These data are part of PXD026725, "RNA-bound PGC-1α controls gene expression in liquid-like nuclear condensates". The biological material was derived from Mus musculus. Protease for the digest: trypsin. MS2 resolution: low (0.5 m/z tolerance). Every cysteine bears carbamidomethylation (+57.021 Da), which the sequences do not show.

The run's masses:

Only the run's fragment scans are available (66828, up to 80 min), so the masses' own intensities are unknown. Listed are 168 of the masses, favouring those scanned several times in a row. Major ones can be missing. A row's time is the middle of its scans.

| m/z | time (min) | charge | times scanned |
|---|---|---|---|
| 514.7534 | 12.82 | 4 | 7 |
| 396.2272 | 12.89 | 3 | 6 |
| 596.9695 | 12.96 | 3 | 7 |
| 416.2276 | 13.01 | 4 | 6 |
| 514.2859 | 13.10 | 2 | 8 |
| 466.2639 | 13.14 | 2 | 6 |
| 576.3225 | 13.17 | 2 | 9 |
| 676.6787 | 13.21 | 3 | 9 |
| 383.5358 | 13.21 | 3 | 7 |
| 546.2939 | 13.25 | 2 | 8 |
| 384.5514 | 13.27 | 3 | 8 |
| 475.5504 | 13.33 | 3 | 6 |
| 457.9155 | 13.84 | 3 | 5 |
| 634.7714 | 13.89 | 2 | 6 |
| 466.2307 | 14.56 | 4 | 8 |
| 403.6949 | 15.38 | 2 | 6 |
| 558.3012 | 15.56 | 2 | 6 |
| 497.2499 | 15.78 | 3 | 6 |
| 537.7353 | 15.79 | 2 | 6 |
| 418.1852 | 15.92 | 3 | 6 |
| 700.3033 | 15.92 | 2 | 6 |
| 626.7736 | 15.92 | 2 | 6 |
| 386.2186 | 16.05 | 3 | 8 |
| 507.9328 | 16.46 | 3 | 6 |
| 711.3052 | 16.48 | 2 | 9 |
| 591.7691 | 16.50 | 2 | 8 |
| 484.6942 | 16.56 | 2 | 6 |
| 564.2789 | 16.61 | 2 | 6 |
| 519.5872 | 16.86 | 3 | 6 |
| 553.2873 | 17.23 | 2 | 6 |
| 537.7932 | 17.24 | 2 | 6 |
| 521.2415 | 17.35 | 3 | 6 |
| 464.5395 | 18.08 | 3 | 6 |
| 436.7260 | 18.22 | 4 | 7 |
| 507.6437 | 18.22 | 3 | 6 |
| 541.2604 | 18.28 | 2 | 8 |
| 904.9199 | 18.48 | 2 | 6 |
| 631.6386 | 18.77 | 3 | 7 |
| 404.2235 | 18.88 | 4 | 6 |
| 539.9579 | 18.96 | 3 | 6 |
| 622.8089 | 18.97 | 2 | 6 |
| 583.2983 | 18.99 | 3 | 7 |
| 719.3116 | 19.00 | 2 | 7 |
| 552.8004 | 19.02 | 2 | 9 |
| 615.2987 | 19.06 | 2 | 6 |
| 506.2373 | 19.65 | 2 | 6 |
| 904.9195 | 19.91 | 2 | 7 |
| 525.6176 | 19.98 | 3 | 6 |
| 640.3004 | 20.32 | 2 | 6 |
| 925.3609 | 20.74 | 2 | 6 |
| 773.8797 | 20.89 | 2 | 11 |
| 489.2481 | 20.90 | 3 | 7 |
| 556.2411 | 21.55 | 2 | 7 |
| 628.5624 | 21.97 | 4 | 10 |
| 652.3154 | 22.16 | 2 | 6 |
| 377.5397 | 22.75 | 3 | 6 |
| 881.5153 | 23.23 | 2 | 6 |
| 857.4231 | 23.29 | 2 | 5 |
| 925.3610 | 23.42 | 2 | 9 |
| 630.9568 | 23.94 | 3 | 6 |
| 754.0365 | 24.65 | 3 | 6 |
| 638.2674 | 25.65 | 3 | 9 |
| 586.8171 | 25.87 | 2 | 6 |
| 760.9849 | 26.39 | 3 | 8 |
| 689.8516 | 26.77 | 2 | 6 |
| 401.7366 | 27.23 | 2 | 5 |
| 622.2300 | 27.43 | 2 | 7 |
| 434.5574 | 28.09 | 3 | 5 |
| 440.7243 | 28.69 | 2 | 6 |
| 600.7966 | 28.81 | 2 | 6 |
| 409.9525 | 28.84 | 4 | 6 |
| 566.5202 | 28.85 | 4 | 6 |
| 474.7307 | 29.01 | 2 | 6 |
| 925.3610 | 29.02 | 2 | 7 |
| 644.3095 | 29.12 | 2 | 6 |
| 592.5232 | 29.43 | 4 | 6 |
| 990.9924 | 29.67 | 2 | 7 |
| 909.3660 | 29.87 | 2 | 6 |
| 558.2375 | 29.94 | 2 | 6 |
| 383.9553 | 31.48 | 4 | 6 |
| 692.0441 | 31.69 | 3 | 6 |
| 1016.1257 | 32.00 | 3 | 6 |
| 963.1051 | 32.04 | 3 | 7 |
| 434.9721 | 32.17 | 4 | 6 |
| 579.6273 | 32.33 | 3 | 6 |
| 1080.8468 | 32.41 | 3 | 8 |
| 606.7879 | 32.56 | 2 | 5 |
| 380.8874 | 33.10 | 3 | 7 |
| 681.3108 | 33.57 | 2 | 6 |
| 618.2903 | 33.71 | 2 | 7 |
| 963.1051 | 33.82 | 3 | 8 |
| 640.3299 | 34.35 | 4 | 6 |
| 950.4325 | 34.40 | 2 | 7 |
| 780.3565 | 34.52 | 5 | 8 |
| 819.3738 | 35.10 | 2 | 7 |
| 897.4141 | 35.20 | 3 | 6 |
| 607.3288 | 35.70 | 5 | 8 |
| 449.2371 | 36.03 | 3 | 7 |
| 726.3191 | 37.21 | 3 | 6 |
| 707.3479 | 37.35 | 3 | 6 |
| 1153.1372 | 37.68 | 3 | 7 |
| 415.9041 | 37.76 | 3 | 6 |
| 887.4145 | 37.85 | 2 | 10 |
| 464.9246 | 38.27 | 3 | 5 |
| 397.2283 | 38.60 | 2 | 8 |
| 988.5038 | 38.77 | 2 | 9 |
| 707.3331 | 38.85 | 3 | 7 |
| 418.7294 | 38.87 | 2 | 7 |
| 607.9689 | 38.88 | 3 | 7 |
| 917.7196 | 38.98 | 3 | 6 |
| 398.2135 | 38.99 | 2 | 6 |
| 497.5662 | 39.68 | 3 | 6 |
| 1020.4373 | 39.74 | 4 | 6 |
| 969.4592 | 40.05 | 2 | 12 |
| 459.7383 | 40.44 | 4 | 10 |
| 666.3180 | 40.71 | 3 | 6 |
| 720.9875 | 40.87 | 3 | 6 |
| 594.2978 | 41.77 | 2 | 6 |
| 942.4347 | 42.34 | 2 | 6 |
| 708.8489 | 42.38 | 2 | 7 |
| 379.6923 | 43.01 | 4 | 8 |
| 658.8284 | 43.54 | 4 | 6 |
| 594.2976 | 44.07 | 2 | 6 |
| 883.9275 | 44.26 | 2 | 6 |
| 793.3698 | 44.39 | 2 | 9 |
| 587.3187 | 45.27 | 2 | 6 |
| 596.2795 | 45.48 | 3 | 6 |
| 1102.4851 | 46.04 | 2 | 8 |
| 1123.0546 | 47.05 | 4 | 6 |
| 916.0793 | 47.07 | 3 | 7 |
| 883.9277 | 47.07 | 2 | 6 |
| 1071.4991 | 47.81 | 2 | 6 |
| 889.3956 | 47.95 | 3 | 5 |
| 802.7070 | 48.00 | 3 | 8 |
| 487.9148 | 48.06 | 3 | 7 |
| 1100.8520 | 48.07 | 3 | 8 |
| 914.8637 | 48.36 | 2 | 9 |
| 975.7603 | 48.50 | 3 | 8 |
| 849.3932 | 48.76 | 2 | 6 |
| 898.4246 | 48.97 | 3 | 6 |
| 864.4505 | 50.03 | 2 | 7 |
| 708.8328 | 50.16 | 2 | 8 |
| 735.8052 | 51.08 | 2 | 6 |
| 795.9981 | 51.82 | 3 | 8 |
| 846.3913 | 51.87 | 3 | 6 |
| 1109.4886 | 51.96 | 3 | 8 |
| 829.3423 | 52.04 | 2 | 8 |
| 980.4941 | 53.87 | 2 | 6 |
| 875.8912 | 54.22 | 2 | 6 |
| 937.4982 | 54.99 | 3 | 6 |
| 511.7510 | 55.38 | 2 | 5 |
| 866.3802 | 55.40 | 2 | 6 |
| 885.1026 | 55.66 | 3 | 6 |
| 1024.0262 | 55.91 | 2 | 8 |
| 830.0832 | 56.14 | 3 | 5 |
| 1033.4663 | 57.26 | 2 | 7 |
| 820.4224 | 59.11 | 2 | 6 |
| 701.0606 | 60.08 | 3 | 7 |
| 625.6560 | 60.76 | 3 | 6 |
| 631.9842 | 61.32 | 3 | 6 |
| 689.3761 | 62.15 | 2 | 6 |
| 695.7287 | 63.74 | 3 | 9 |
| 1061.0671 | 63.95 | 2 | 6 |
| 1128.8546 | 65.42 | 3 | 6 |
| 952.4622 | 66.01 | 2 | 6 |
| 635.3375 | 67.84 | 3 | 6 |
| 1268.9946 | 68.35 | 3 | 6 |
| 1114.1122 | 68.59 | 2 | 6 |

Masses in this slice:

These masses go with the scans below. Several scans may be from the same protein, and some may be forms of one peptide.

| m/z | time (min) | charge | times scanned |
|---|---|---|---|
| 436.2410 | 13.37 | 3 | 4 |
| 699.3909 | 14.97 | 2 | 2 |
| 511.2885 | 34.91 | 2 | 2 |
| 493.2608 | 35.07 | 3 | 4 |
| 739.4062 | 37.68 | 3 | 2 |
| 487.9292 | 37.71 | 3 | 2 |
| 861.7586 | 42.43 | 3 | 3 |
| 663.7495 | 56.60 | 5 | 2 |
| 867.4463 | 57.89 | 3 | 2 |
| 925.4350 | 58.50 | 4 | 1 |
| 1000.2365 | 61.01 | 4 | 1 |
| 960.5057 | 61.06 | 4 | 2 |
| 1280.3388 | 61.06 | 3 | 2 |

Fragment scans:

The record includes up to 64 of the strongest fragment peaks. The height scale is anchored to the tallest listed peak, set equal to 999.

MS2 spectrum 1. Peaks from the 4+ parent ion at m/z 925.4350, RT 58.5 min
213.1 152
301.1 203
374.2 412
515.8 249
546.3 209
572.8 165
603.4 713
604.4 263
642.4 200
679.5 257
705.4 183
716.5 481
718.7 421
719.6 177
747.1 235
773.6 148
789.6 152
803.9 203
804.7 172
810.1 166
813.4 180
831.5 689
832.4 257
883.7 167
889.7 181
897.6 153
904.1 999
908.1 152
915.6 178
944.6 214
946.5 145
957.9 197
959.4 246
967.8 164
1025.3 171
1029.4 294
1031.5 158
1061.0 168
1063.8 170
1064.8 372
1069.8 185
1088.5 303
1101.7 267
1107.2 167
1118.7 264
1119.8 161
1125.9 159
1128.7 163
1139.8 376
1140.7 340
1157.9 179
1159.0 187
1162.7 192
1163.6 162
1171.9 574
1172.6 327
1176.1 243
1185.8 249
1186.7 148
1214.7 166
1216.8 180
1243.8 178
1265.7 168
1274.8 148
Peptide matches:
1) ADLM[+15.9949]DRLQAALDNEAGGRPAMEPGN[+0.9840]GSLDLGGDAAGR | 70%
2) ADLM[+15.9949]DRLQAALDN[+0.9840]EAGGRPAMEPGNGSLDLGGDAAGR | 10%
The doubt is over which residue is modified.
From: Heterogeneous nuclear ribonucleoprotein U (Hnrnpu, Q8VEK3), if the peptide is right
Peak assignments (best match): y4 = 374.2, y6 = 546.3, y7 = 603.4, y8 = 716.5, y10 = 944.6, y11 = 1031.5, y12 = 1088.5, y15(2+) = 679.5, y24(2+) = 1128.7, y25(2+) = 1185.8, b8 = 959.4, b9(2+) = 515.8, b10 = 1101.7, b11 = 1214.7, b18(2+) = 957.9, b21(2+) = 1107.2, b22-18(2+) = 1162.7, b7-18 or y9-18 = 813.4, y9 or b7 = 831.5, b22(2+) or y35(3+) = 1171.9, y7+i = 604.4

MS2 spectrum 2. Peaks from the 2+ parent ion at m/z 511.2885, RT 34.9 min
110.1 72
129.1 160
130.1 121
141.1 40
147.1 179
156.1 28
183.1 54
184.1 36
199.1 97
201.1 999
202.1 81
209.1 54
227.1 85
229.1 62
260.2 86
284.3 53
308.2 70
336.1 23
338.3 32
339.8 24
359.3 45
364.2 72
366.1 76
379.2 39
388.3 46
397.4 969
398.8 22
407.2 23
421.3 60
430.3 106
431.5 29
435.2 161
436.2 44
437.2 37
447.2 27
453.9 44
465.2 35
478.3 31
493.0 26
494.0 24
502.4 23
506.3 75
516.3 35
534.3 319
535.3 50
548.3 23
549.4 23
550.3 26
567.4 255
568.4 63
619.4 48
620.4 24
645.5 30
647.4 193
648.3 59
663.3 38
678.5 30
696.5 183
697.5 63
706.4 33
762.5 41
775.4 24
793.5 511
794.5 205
Peptide matches:
1) DLPEHAVLK | 99%
From: Heterogeneous nuclear ribonucleoprotein U (Hnrnpu, Q8VEK3)
Peak assignments: y1 = 147.1, y2 = 260.2, y3 = 359.3, y4 = 430.3, y5 = 567.4, y6 = 696.5, y7 = 793.5, y7(2+) = 397.4, b2 = 229.1, b6 = 663.3, b7 = 762.5, y1-18 = 129.1, y5-18 = 549.4, y6-18 = 678.5, y7-18 = 775.4, b3-18 = 308.2, a2 = 201.1, Imm-H = 110.1, y4+i = 431.5, y5+i = 568.4, y6+i = 697.5, y7+i = 794.5

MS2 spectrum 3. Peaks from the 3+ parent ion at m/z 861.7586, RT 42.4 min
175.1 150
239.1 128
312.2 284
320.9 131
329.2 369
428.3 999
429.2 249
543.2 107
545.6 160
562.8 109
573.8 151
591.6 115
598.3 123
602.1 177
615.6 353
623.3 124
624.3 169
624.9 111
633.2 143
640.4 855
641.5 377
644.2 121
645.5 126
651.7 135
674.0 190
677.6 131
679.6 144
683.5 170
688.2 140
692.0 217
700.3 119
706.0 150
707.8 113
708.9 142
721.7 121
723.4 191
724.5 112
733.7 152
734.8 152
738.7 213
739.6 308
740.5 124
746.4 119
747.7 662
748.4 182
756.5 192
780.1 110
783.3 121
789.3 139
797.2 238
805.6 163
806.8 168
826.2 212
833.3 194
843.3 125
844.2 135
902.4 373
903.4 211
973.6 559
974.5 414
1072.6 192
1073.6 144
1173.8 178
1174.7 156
Peptide matches:
1) KTHIQDNHDGTYTVAYVPDVPGR | 99%
From: Filamin-A (Flna, Q8BTM8)
Peak assignments: y1 = 175.1, y3 = 329.2, y4 = 428.3, y5 = 543.2, y6 = 640.4, y6(2+) = 320.9, y7 = 739.6, y8 = 902.4, y9 = 973.6, y10 = 1072.6, y11 = 1173.8, y15(2+) = 805.6, b6 = 723.4, b9(2+) = 545.6, b10(2+) = 573.8, b11(2+) = 624.3, b12(2+) = 706.0, b13(2+) = 756.5, y3-17 = 312.2, y14(2+) or b13-18(2+) = 747.7, y4+i = 429.2, y6+i = 641.5, b6+i = 724.5, y7+i = 740.5, y8+i = 903.4, y10+i = 1073.6, y11+i = 1174.7

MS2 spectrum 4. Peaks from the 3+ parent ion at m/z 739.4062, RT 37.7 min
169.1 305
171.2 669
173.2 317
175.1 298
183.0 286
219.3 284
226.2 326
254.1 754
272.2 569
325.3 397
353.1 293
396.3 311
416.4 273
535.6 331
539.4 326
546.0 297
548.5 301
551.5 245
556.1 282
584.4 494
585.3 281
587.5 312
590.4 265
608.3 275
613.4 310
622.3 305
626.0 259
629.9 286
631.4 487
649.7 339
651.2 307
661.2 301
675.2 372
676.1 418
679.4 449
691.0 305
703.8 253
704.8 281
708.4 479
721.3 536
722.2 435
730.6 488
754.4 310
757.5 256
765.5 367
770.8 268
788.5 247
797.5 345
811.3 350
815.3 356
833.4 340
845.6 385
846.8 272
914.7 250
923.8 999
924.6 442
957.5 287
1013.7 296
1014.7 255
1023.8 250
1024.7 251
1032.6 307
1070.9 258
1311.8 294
Peptide matches:
1) VATVPQHATSGPGPADVSKVVAK | 99%
From: Filamin-A (Flna, Q8BTM8)
Peak assignments: y4 = 416.4, y6 = 631.4, y7 = 730.6, y8 = 845.6, y10 = 1013.7, y12(2+) = 584.4, y14 = 1311.8, y17(2+) = 811.3, y19(2+) = 923.8, y21(2+) = 1023.8, b2 = 171.2, b3 = 272.2, b14(2+) = 651.2, b22(3+) = 691.0, y19-18(2+) = 914.7

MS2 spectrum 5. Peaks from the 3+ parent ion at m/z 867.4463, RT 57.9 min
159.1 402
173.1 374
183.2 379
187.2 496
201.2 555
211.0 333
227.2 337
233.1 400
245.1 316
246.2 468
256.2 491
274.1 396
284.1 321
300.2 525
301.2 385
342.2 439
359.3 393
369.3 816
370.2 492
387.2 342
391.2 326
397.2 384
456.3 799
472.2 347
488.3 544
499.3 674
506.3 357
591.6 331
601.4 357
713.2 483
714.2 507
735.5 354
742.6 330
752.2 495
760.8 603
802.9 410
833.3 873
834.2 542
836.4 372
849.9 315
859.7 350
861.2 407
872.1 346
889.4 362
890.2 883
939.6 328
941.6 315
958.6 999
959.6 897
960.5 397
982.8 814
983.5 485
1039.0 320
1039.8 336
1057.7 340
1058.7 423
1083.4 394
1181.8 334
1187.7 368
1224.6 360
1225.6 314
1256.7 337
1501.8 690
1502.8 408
Peptide matches:
1) EGSYSISVLYGEEEVPRSPFKVK | 99%
From: Filamin-A (Flna, Q8BTM8)
Peak assignments: y8 = 958.6, y9 = 1057.7, y13 = 1501.8, y14(2+) = 833.3, y15(2+) = 889.4, y17(2+) = 982.8, y18(2+) = 1039.0, b2 = 187.2, b3 = 274.1, a2 = 159.1, y2 or a3 = 246.2, y13+i = 1502.8

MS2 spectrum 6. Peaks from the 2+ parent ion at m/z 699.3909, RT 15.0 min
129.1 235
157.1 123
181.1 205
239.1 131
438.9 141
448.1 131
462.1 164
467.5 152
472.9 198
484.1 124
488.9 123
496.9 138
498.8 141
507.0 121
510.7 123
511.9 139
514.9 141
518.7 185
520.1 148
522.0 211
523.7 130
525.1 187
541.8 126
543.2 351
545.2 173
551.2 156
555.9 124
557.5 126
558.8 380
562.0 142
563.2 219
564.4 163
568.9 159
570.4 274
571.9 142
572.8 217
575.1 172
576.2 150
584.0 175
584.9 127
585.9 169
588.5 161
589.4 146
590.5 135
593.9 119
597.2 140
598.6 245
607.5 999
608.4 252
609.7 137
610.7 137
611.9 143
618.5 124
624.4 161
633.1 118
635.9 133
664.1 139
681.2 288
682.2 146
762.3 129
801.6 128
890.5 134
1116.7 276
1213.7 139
Peptide matches:
1) ALPPEKKQNTGSK | 98%
From: Heterogeneous nuclear ribonucleoprotein U (Hnrnpu, Q8VEK3)
Peak assignments: y7 = 762.3, y8 = 890.5, y10 = 1116.7, y10(2+) = 558.8, y11 = 1213.7, y11(2+) = 607.5, y12(2+) = 664.1, y1-18 = 129.1, a2 = 157.1

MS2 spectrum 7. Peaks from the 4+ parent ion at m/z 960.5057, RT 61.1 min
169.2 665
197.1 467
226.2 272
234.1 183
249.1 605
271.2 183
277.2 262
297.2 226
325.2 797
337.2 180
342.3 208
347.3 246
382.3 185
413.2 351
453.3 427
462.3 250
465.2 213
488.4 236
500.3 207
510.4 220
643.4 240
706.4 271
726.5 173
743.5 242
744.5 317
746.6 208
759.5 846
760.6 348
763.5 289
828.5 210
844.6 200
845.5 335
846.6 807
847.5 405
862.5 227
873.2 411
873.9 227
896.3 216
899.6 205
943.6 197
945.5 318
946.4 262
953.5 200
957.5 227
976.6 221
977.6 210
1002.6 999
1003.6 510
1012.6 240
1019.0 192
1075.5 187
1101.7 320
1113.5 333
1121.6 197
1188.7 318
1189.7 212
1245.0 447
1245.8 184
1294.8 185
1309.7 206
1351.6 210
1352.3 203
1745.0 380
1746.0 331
Peptide matches:
1) YIPVQQGPVGVNVTYGGDHIPKSPFSVGVSPSLDLSK | 90%
From: Filamin-A (Flna, Q8BTM8)
Peak assignments: y2 = 234.1, y3 = 347.3, y4 = 462.3, y7 = 759.5, y8 = 846.6, y9 = 945.5, y10 = 1002.6, y11 = 1101.7, y12 = 1188.7, y17 = 1745.0, y17(2+) = 873.2, y24(2+) = 1245.0, y26(2+) = 1351.6, y28(3+) = 953.5, y30(3+) = 1019.0, b2 = 277.2, y8-18 = 828.5, b11-17 = 1121.6, a2 = 249.1, y7+i = 760.6, y8+i = 847.5, y10+i = 1003.6, y12+i = 1189.7, y17+i = 1746.0

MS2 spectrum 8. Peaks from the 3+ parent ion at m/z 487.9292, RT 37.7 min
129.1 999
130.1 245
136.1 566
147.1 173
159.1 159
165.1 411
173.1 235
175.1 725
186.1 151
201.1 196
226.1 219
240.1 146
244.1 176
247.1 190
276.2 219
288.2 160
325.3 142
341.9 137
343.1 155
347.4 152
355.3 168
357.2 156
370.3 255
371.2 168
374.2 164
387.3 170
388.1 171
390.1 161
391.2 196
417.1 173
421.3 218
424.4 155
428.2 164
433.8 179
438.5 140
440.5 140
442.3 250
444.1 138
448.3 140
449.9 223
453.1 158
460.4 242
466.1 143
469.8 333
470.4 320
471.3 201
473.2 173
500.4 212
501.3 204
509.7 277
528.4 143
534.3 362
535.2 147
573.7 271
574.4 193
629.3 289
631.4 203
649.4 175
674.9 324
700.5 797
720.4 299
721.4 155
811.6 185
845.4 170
Peptide matches:
1) LSDKGLKADLMDR | 99%
From: Heterogeneous nuclear ribonucleoprotein U (Hnrnpu, Q8VEK3)
Peak assignments: y1 = 175.1, y3 = 421.3, y4 = 534.3, y5 = 649.4, y6 = 720.4, y12(2+) = 674.9, b2 = 201.1, a3 = 288.2, y11(2+) or y5-18 = 631.4, y4+i = 535.2, y6+i = 721.4

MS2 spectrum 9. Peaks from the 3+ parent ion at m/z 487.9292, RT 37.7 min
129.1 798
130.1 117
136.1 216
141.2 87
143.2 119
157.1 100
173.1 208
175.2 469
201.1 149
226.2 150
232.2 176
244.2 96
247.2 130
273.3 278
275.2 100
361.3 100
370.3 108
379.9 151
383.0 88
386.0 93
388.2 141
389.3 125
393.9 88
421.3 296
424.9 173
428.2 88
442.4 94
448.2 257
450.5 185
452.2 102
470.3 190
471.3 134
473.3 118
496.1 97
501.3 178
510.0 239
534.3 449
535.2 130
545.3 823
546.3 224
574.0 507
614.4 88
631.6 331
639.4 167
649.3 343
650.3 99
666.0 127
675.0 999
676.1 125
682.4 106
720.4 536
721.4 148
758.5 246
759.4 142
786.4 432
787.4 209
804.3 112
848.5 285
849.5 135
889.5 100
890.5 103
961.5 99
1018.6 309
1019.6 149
Same precursor as scan 8 and at about the same time. The peaks in common include that scan's b2, y1, y3, y4, y5, y6 and y12(2+).
Peptide matches:
1) LSDKGLKADLMDR | 99%
From: Heterogeneous nuclear ribonucleoprotein U (Hnrnpu, Q8VEK3)
Peak assignments: y1 = 175.2, y3 = 421.3, y4 = 534.3, y5 = 649.3, y6 = 720.4, y7 = 848.5, y7(2+) = 424.9, y8 = 961.5, y9 = 1018.6, y9(2+) = 510.0, y10(2+) = 574.0, y11(2+) = 631.6, y12(2+) = 675.0, b2 = 201.1, b5 = 501.3, b6 = 614.4, y1-18 = 157.1, y4+i = 535.2, y5+i = 650.3, y6+i = 721.4, y7+i = 849.5, y9+i = 1019.6

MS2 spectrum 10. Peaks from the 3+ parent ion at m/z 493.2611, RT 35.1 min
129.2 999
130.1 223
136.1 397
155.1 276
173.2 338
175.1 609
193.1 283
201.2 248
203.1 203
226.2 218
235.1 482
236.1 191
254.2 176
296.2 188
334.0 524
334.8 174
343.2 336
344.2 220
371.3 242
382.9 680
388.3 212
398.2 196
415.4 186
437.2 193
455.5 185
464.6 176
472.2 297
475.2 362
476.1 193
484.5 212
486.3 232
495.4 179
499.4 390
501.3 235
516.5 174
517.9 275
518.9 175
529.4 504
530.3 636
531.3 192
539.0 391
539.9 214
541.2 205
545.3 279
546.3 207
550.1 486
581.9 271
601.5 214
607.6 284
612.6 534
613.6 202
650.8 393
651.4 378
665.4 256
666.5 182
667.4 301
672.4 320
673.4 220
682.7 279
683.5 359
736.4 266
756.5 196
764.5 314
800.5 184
Relative to scan 8, the neutral mass is about 16.00 Da heavier. The peaks in common include that scan's b2 and y1. Shifted by that mass: that scan's y3 to 437.2, y4 to 550.1, y5 to 665.4, y6 to 736.4.
Peptide matches:
1) LSDKGLKADLM[+15.9949]DR | 99%
From: Heterogeneous nuclear ribonucleoprotein U (Hnrnpu, Q8VEK3)
Peak assignments: y1 = 175.1, y3 = 437.2, y4 = 550.1, y5 = 665.4, y6 = 736.4, y9(2+) = 517.9, y10(2+) = 581.9, b2 = 201.2, b5 = 501.3, a2 = 173.2

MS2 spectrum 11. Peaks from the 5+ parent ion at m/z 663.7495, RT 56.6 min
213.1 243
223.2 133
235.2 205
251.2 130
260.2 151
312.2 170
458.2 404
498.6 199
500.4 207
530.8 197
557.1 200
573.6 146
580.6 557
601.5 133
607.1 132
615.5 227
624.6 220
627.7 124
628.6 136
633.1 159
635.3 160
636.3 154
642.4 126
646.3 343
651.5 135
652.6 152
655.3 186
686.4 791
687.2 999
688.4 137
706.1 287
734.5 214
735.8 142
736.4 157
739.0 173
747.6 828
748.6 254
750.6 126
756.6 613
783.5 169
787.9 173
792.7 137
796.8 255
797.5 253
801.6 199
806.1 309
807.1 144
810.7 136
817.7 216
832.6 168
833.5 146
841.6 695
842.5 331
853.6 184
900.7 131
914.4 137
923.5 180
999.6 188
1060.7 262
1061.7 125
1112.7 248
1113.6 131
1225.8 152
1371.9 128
Against scan 3, this peptide measures about 731.46 Da heavier. Shared peaks include that scan's b11(2+), b12(2+) and b13(2+). Moved by the same mass, divided by the ion's charge: scan 3's y3 to 1060.7 (y9 here), y6 to 1371.9 (y12 here), y6(2+) to 686.4 (y12(2+) here).
Peptide matches:
1) KTHIQDNHDGTYTVAYVPDVPGRYTILIK | 90%
From: Filamin-A (Flna, Q8BTM8)
Peak assignments: y2 = 260.2, y6 = 750.6, y9 = 1060.7, y10(2+) = 580.6, y12 = 1371.9, y12(2+) = 686.4, y14(2+) = 817.7, b11(2+) = 624.6, b12(2+) = 706.1, b13(2+) = 756.6, b14(2+) = 806.1, b15(2+) = 841.6, b2-17 = 213.1, b15-18(2+) = 832.6, y9+i = 1061.7

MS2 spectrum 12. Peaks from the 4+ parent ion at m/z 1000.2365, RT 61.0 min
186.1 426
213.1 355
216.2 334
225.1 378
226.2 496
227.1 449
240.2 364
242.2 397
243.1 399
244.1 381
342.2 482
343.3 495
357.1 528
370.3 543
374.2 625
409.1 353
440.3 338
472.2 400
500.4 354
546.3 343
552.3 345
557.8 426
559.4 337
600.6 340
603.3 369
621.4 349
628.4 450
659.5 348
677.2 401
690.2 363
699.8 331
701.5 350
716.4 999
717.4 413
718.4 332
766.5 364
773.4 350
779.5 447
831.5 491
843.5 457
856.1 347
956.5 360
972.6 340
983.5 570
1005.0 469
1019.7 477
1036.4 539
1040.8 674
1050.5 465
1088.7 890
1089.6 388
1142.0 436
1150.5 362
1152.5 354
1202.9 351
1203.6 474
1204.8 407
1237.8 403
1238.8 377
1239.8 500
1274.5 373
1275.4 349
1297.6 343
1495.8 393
Peptide matches:
1) GLKADLMDRLQAALDNEAGGRPAM[+15.9949]EPGN[+0.9840]GSLDLGGDAAGR isolated at M+1 | 80%
2) GLKADLMDRLQAALDN[+0.9840]EAGGRPAM[+15.9949]EPGNGSLDLGGDAAGR isolated at M+1 | 5%
From: Heterogeneous nuclear ribonucleoprotein U (Hnrnpu, Q8VEK3)
Peak assignments (best match): y4 = 374.2, y6 = 546.3, y7 = 603.3, y8 = 716.4, y9 = 831.5, y12 = 1088.7, y13 = 1203.6, y22(2+) = 1036.4, b4 = 370.3, b11(2+) = 621.4, y8+i = 717.4, y12+i = 1089.6, y13+i = 1204.8

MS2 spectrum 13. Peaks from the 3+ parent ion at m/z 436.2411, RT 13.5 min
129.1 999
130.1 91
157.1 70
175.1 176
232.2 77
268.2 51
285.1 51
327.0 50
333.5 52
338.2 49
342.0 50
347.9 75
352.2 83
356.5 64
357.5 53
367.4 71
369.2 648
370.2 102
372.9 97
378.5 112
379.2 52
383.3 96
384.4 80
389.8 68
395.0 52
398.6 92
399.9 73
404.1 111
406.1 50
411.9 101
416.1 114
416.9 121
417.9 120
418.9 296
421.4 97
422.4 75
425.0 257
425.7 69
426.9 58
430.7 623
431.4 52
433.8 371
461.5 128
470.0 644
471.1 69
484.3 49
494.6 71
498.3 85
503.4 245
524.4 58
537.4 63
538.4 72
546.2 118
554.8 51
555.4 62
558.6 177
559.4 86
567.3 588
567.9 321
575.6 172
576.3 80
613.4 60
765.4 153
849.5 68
Peptide matches:
1) GVKRPREDHGR | 99%
From: Heterogeneous nuclear ribonucleoprotein U (Hnrnpu, Q8VEK3)
Peak assignments: y1 = 175.1, y2 = 232.2, y3 = 369.2, y4 = 484.3, y5 = 613.4, y7(2+) = 433.8, b3 = 285.1, b6(2+) = 347.9, b8(2+) = 470.0, b10(2+) = 567.3, y3-17 = 352.2, y7-18(2+) = 425.0, b3-17 = 268.2, a2 = 129.1, b10(3+) or y9-18(3+) = 378.5, y3+i = 370.2

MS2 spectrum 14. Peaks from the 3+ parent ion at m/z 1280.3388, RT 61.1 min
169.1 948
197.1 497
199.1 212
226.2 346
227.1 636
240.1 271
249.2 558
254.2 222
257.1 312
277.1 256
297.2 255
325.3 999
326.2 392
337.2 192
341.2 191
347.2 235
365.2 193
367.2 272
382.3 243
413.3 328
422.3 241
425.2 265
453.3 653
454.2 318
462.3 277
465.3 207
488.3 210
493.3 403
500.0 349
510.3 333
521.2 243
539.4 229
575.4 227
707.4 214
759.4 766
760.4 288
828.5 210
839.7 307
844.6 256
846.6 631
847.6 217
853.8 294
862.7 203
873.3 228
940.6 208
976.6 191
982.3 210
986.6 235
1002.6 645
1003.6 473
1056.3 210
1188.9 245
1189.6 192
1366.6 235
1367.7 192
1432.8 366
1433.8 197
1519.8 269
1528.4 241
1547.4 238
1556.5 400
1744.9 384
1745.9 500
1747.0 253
Same neutral mass as scan 7, at another charge and at about the same time. The peaks in common include that scan's b2, y3, y4, y7, y8, y10, y17 and y17(2+).
Peptide matches:
1) YIPVQQGPVGVNVTYGGDHIPKSPFSVGVSPSLDLSK | 90%
From: Filamin-A (Flna, Q8BTM8)
Peak assignments: y3 = 347.2, y4 = 462.3, y5 = 575.4, y7 = 759.4, y8 = 846.6, y10 = 1002.6, y14 = 1432.8, y15 = 1519.8, y17 = 1744.9, y17(2+) = 873.3, b2 = 277.1, b6(2+) = 365.2, y8-18 = 828.5, a2 = 249.2, y7+i = 760.4, y8+i = 847.6, y10+i = 1003.6, y14+i = 1433.8, y17+i = 1745.9

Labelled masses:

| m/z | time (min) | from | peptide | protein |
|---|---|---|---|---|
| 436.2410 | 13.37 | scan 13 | GVKRPREDHGR | Hnrnpu |
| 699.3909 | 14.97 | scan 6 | ALPPEKKQNTGSK | Hnrnpu |
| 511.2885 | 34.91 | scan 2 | DLPEHAVLK | Hnrnpu |
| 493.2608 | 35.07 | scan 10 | LSDKGLKADLM[+15.9949]DR | Hnrnpu |
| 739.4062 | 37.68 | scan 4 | VATVPQHATSGPGPADVSKVVAK | Flna |
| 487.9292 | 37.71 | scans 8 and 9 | LSDKGLKADLMDR | Hnrnpu |
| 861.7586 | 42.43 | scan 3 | KTHIQDNHDGTYTVAYVPDVPGR | Flna |
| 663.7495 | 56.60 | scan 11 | KTHIQDNHDGTYTVAYVPDVPGRYTILIK | Flna |
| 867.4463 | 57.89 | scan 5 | EGSYSISVLYGEEEVPRSPFKVK | Flna |
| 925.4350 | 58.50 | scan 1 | ADLM[+15.9949]DRLQAALDNEAGGRPAMEPGN[+0.9840]GSLDLGGDAAGR (uncertain) | Hnrnpu, if the peptide is right |
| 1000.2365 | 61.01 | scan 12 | GLKADLMDRLQAALDNEAGGRPAM[+15.9949]EPGN[+0.9840]GSLDLGGDAAGR isolated at M+1 (uncertain) | Hnrnpu |
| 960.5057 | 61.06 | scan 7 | YIPVQQGPVGVNVTYGGDHIPKSPFSVGVSPSLDLSK | Flna |
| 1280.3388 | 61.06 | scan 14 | YIPVQQGPVGVNVTYGGDHIPKSPFSVGVSPSLDLSK | Flna |

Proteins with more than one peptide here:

- Scans 2, 6, 8, 9, 10, 12 and 13: 5 peptides of Heterogeneous nuclear ribonucleoprotein U (Hnrnpu, Q8VEK3). These scans cover residues 25-68, 221-231, 603-611 and 652-664 of its 800 residues. Scan 1 may belong here too.
- Scans 3, 4, 5, 7, 11 and 14: 5 peptides of Filamin-A (Flna, Q8BTM8). These scans cover residues 937-973, 1516-1538, 1593-1621 and 2541-2563 of its 2647 residues.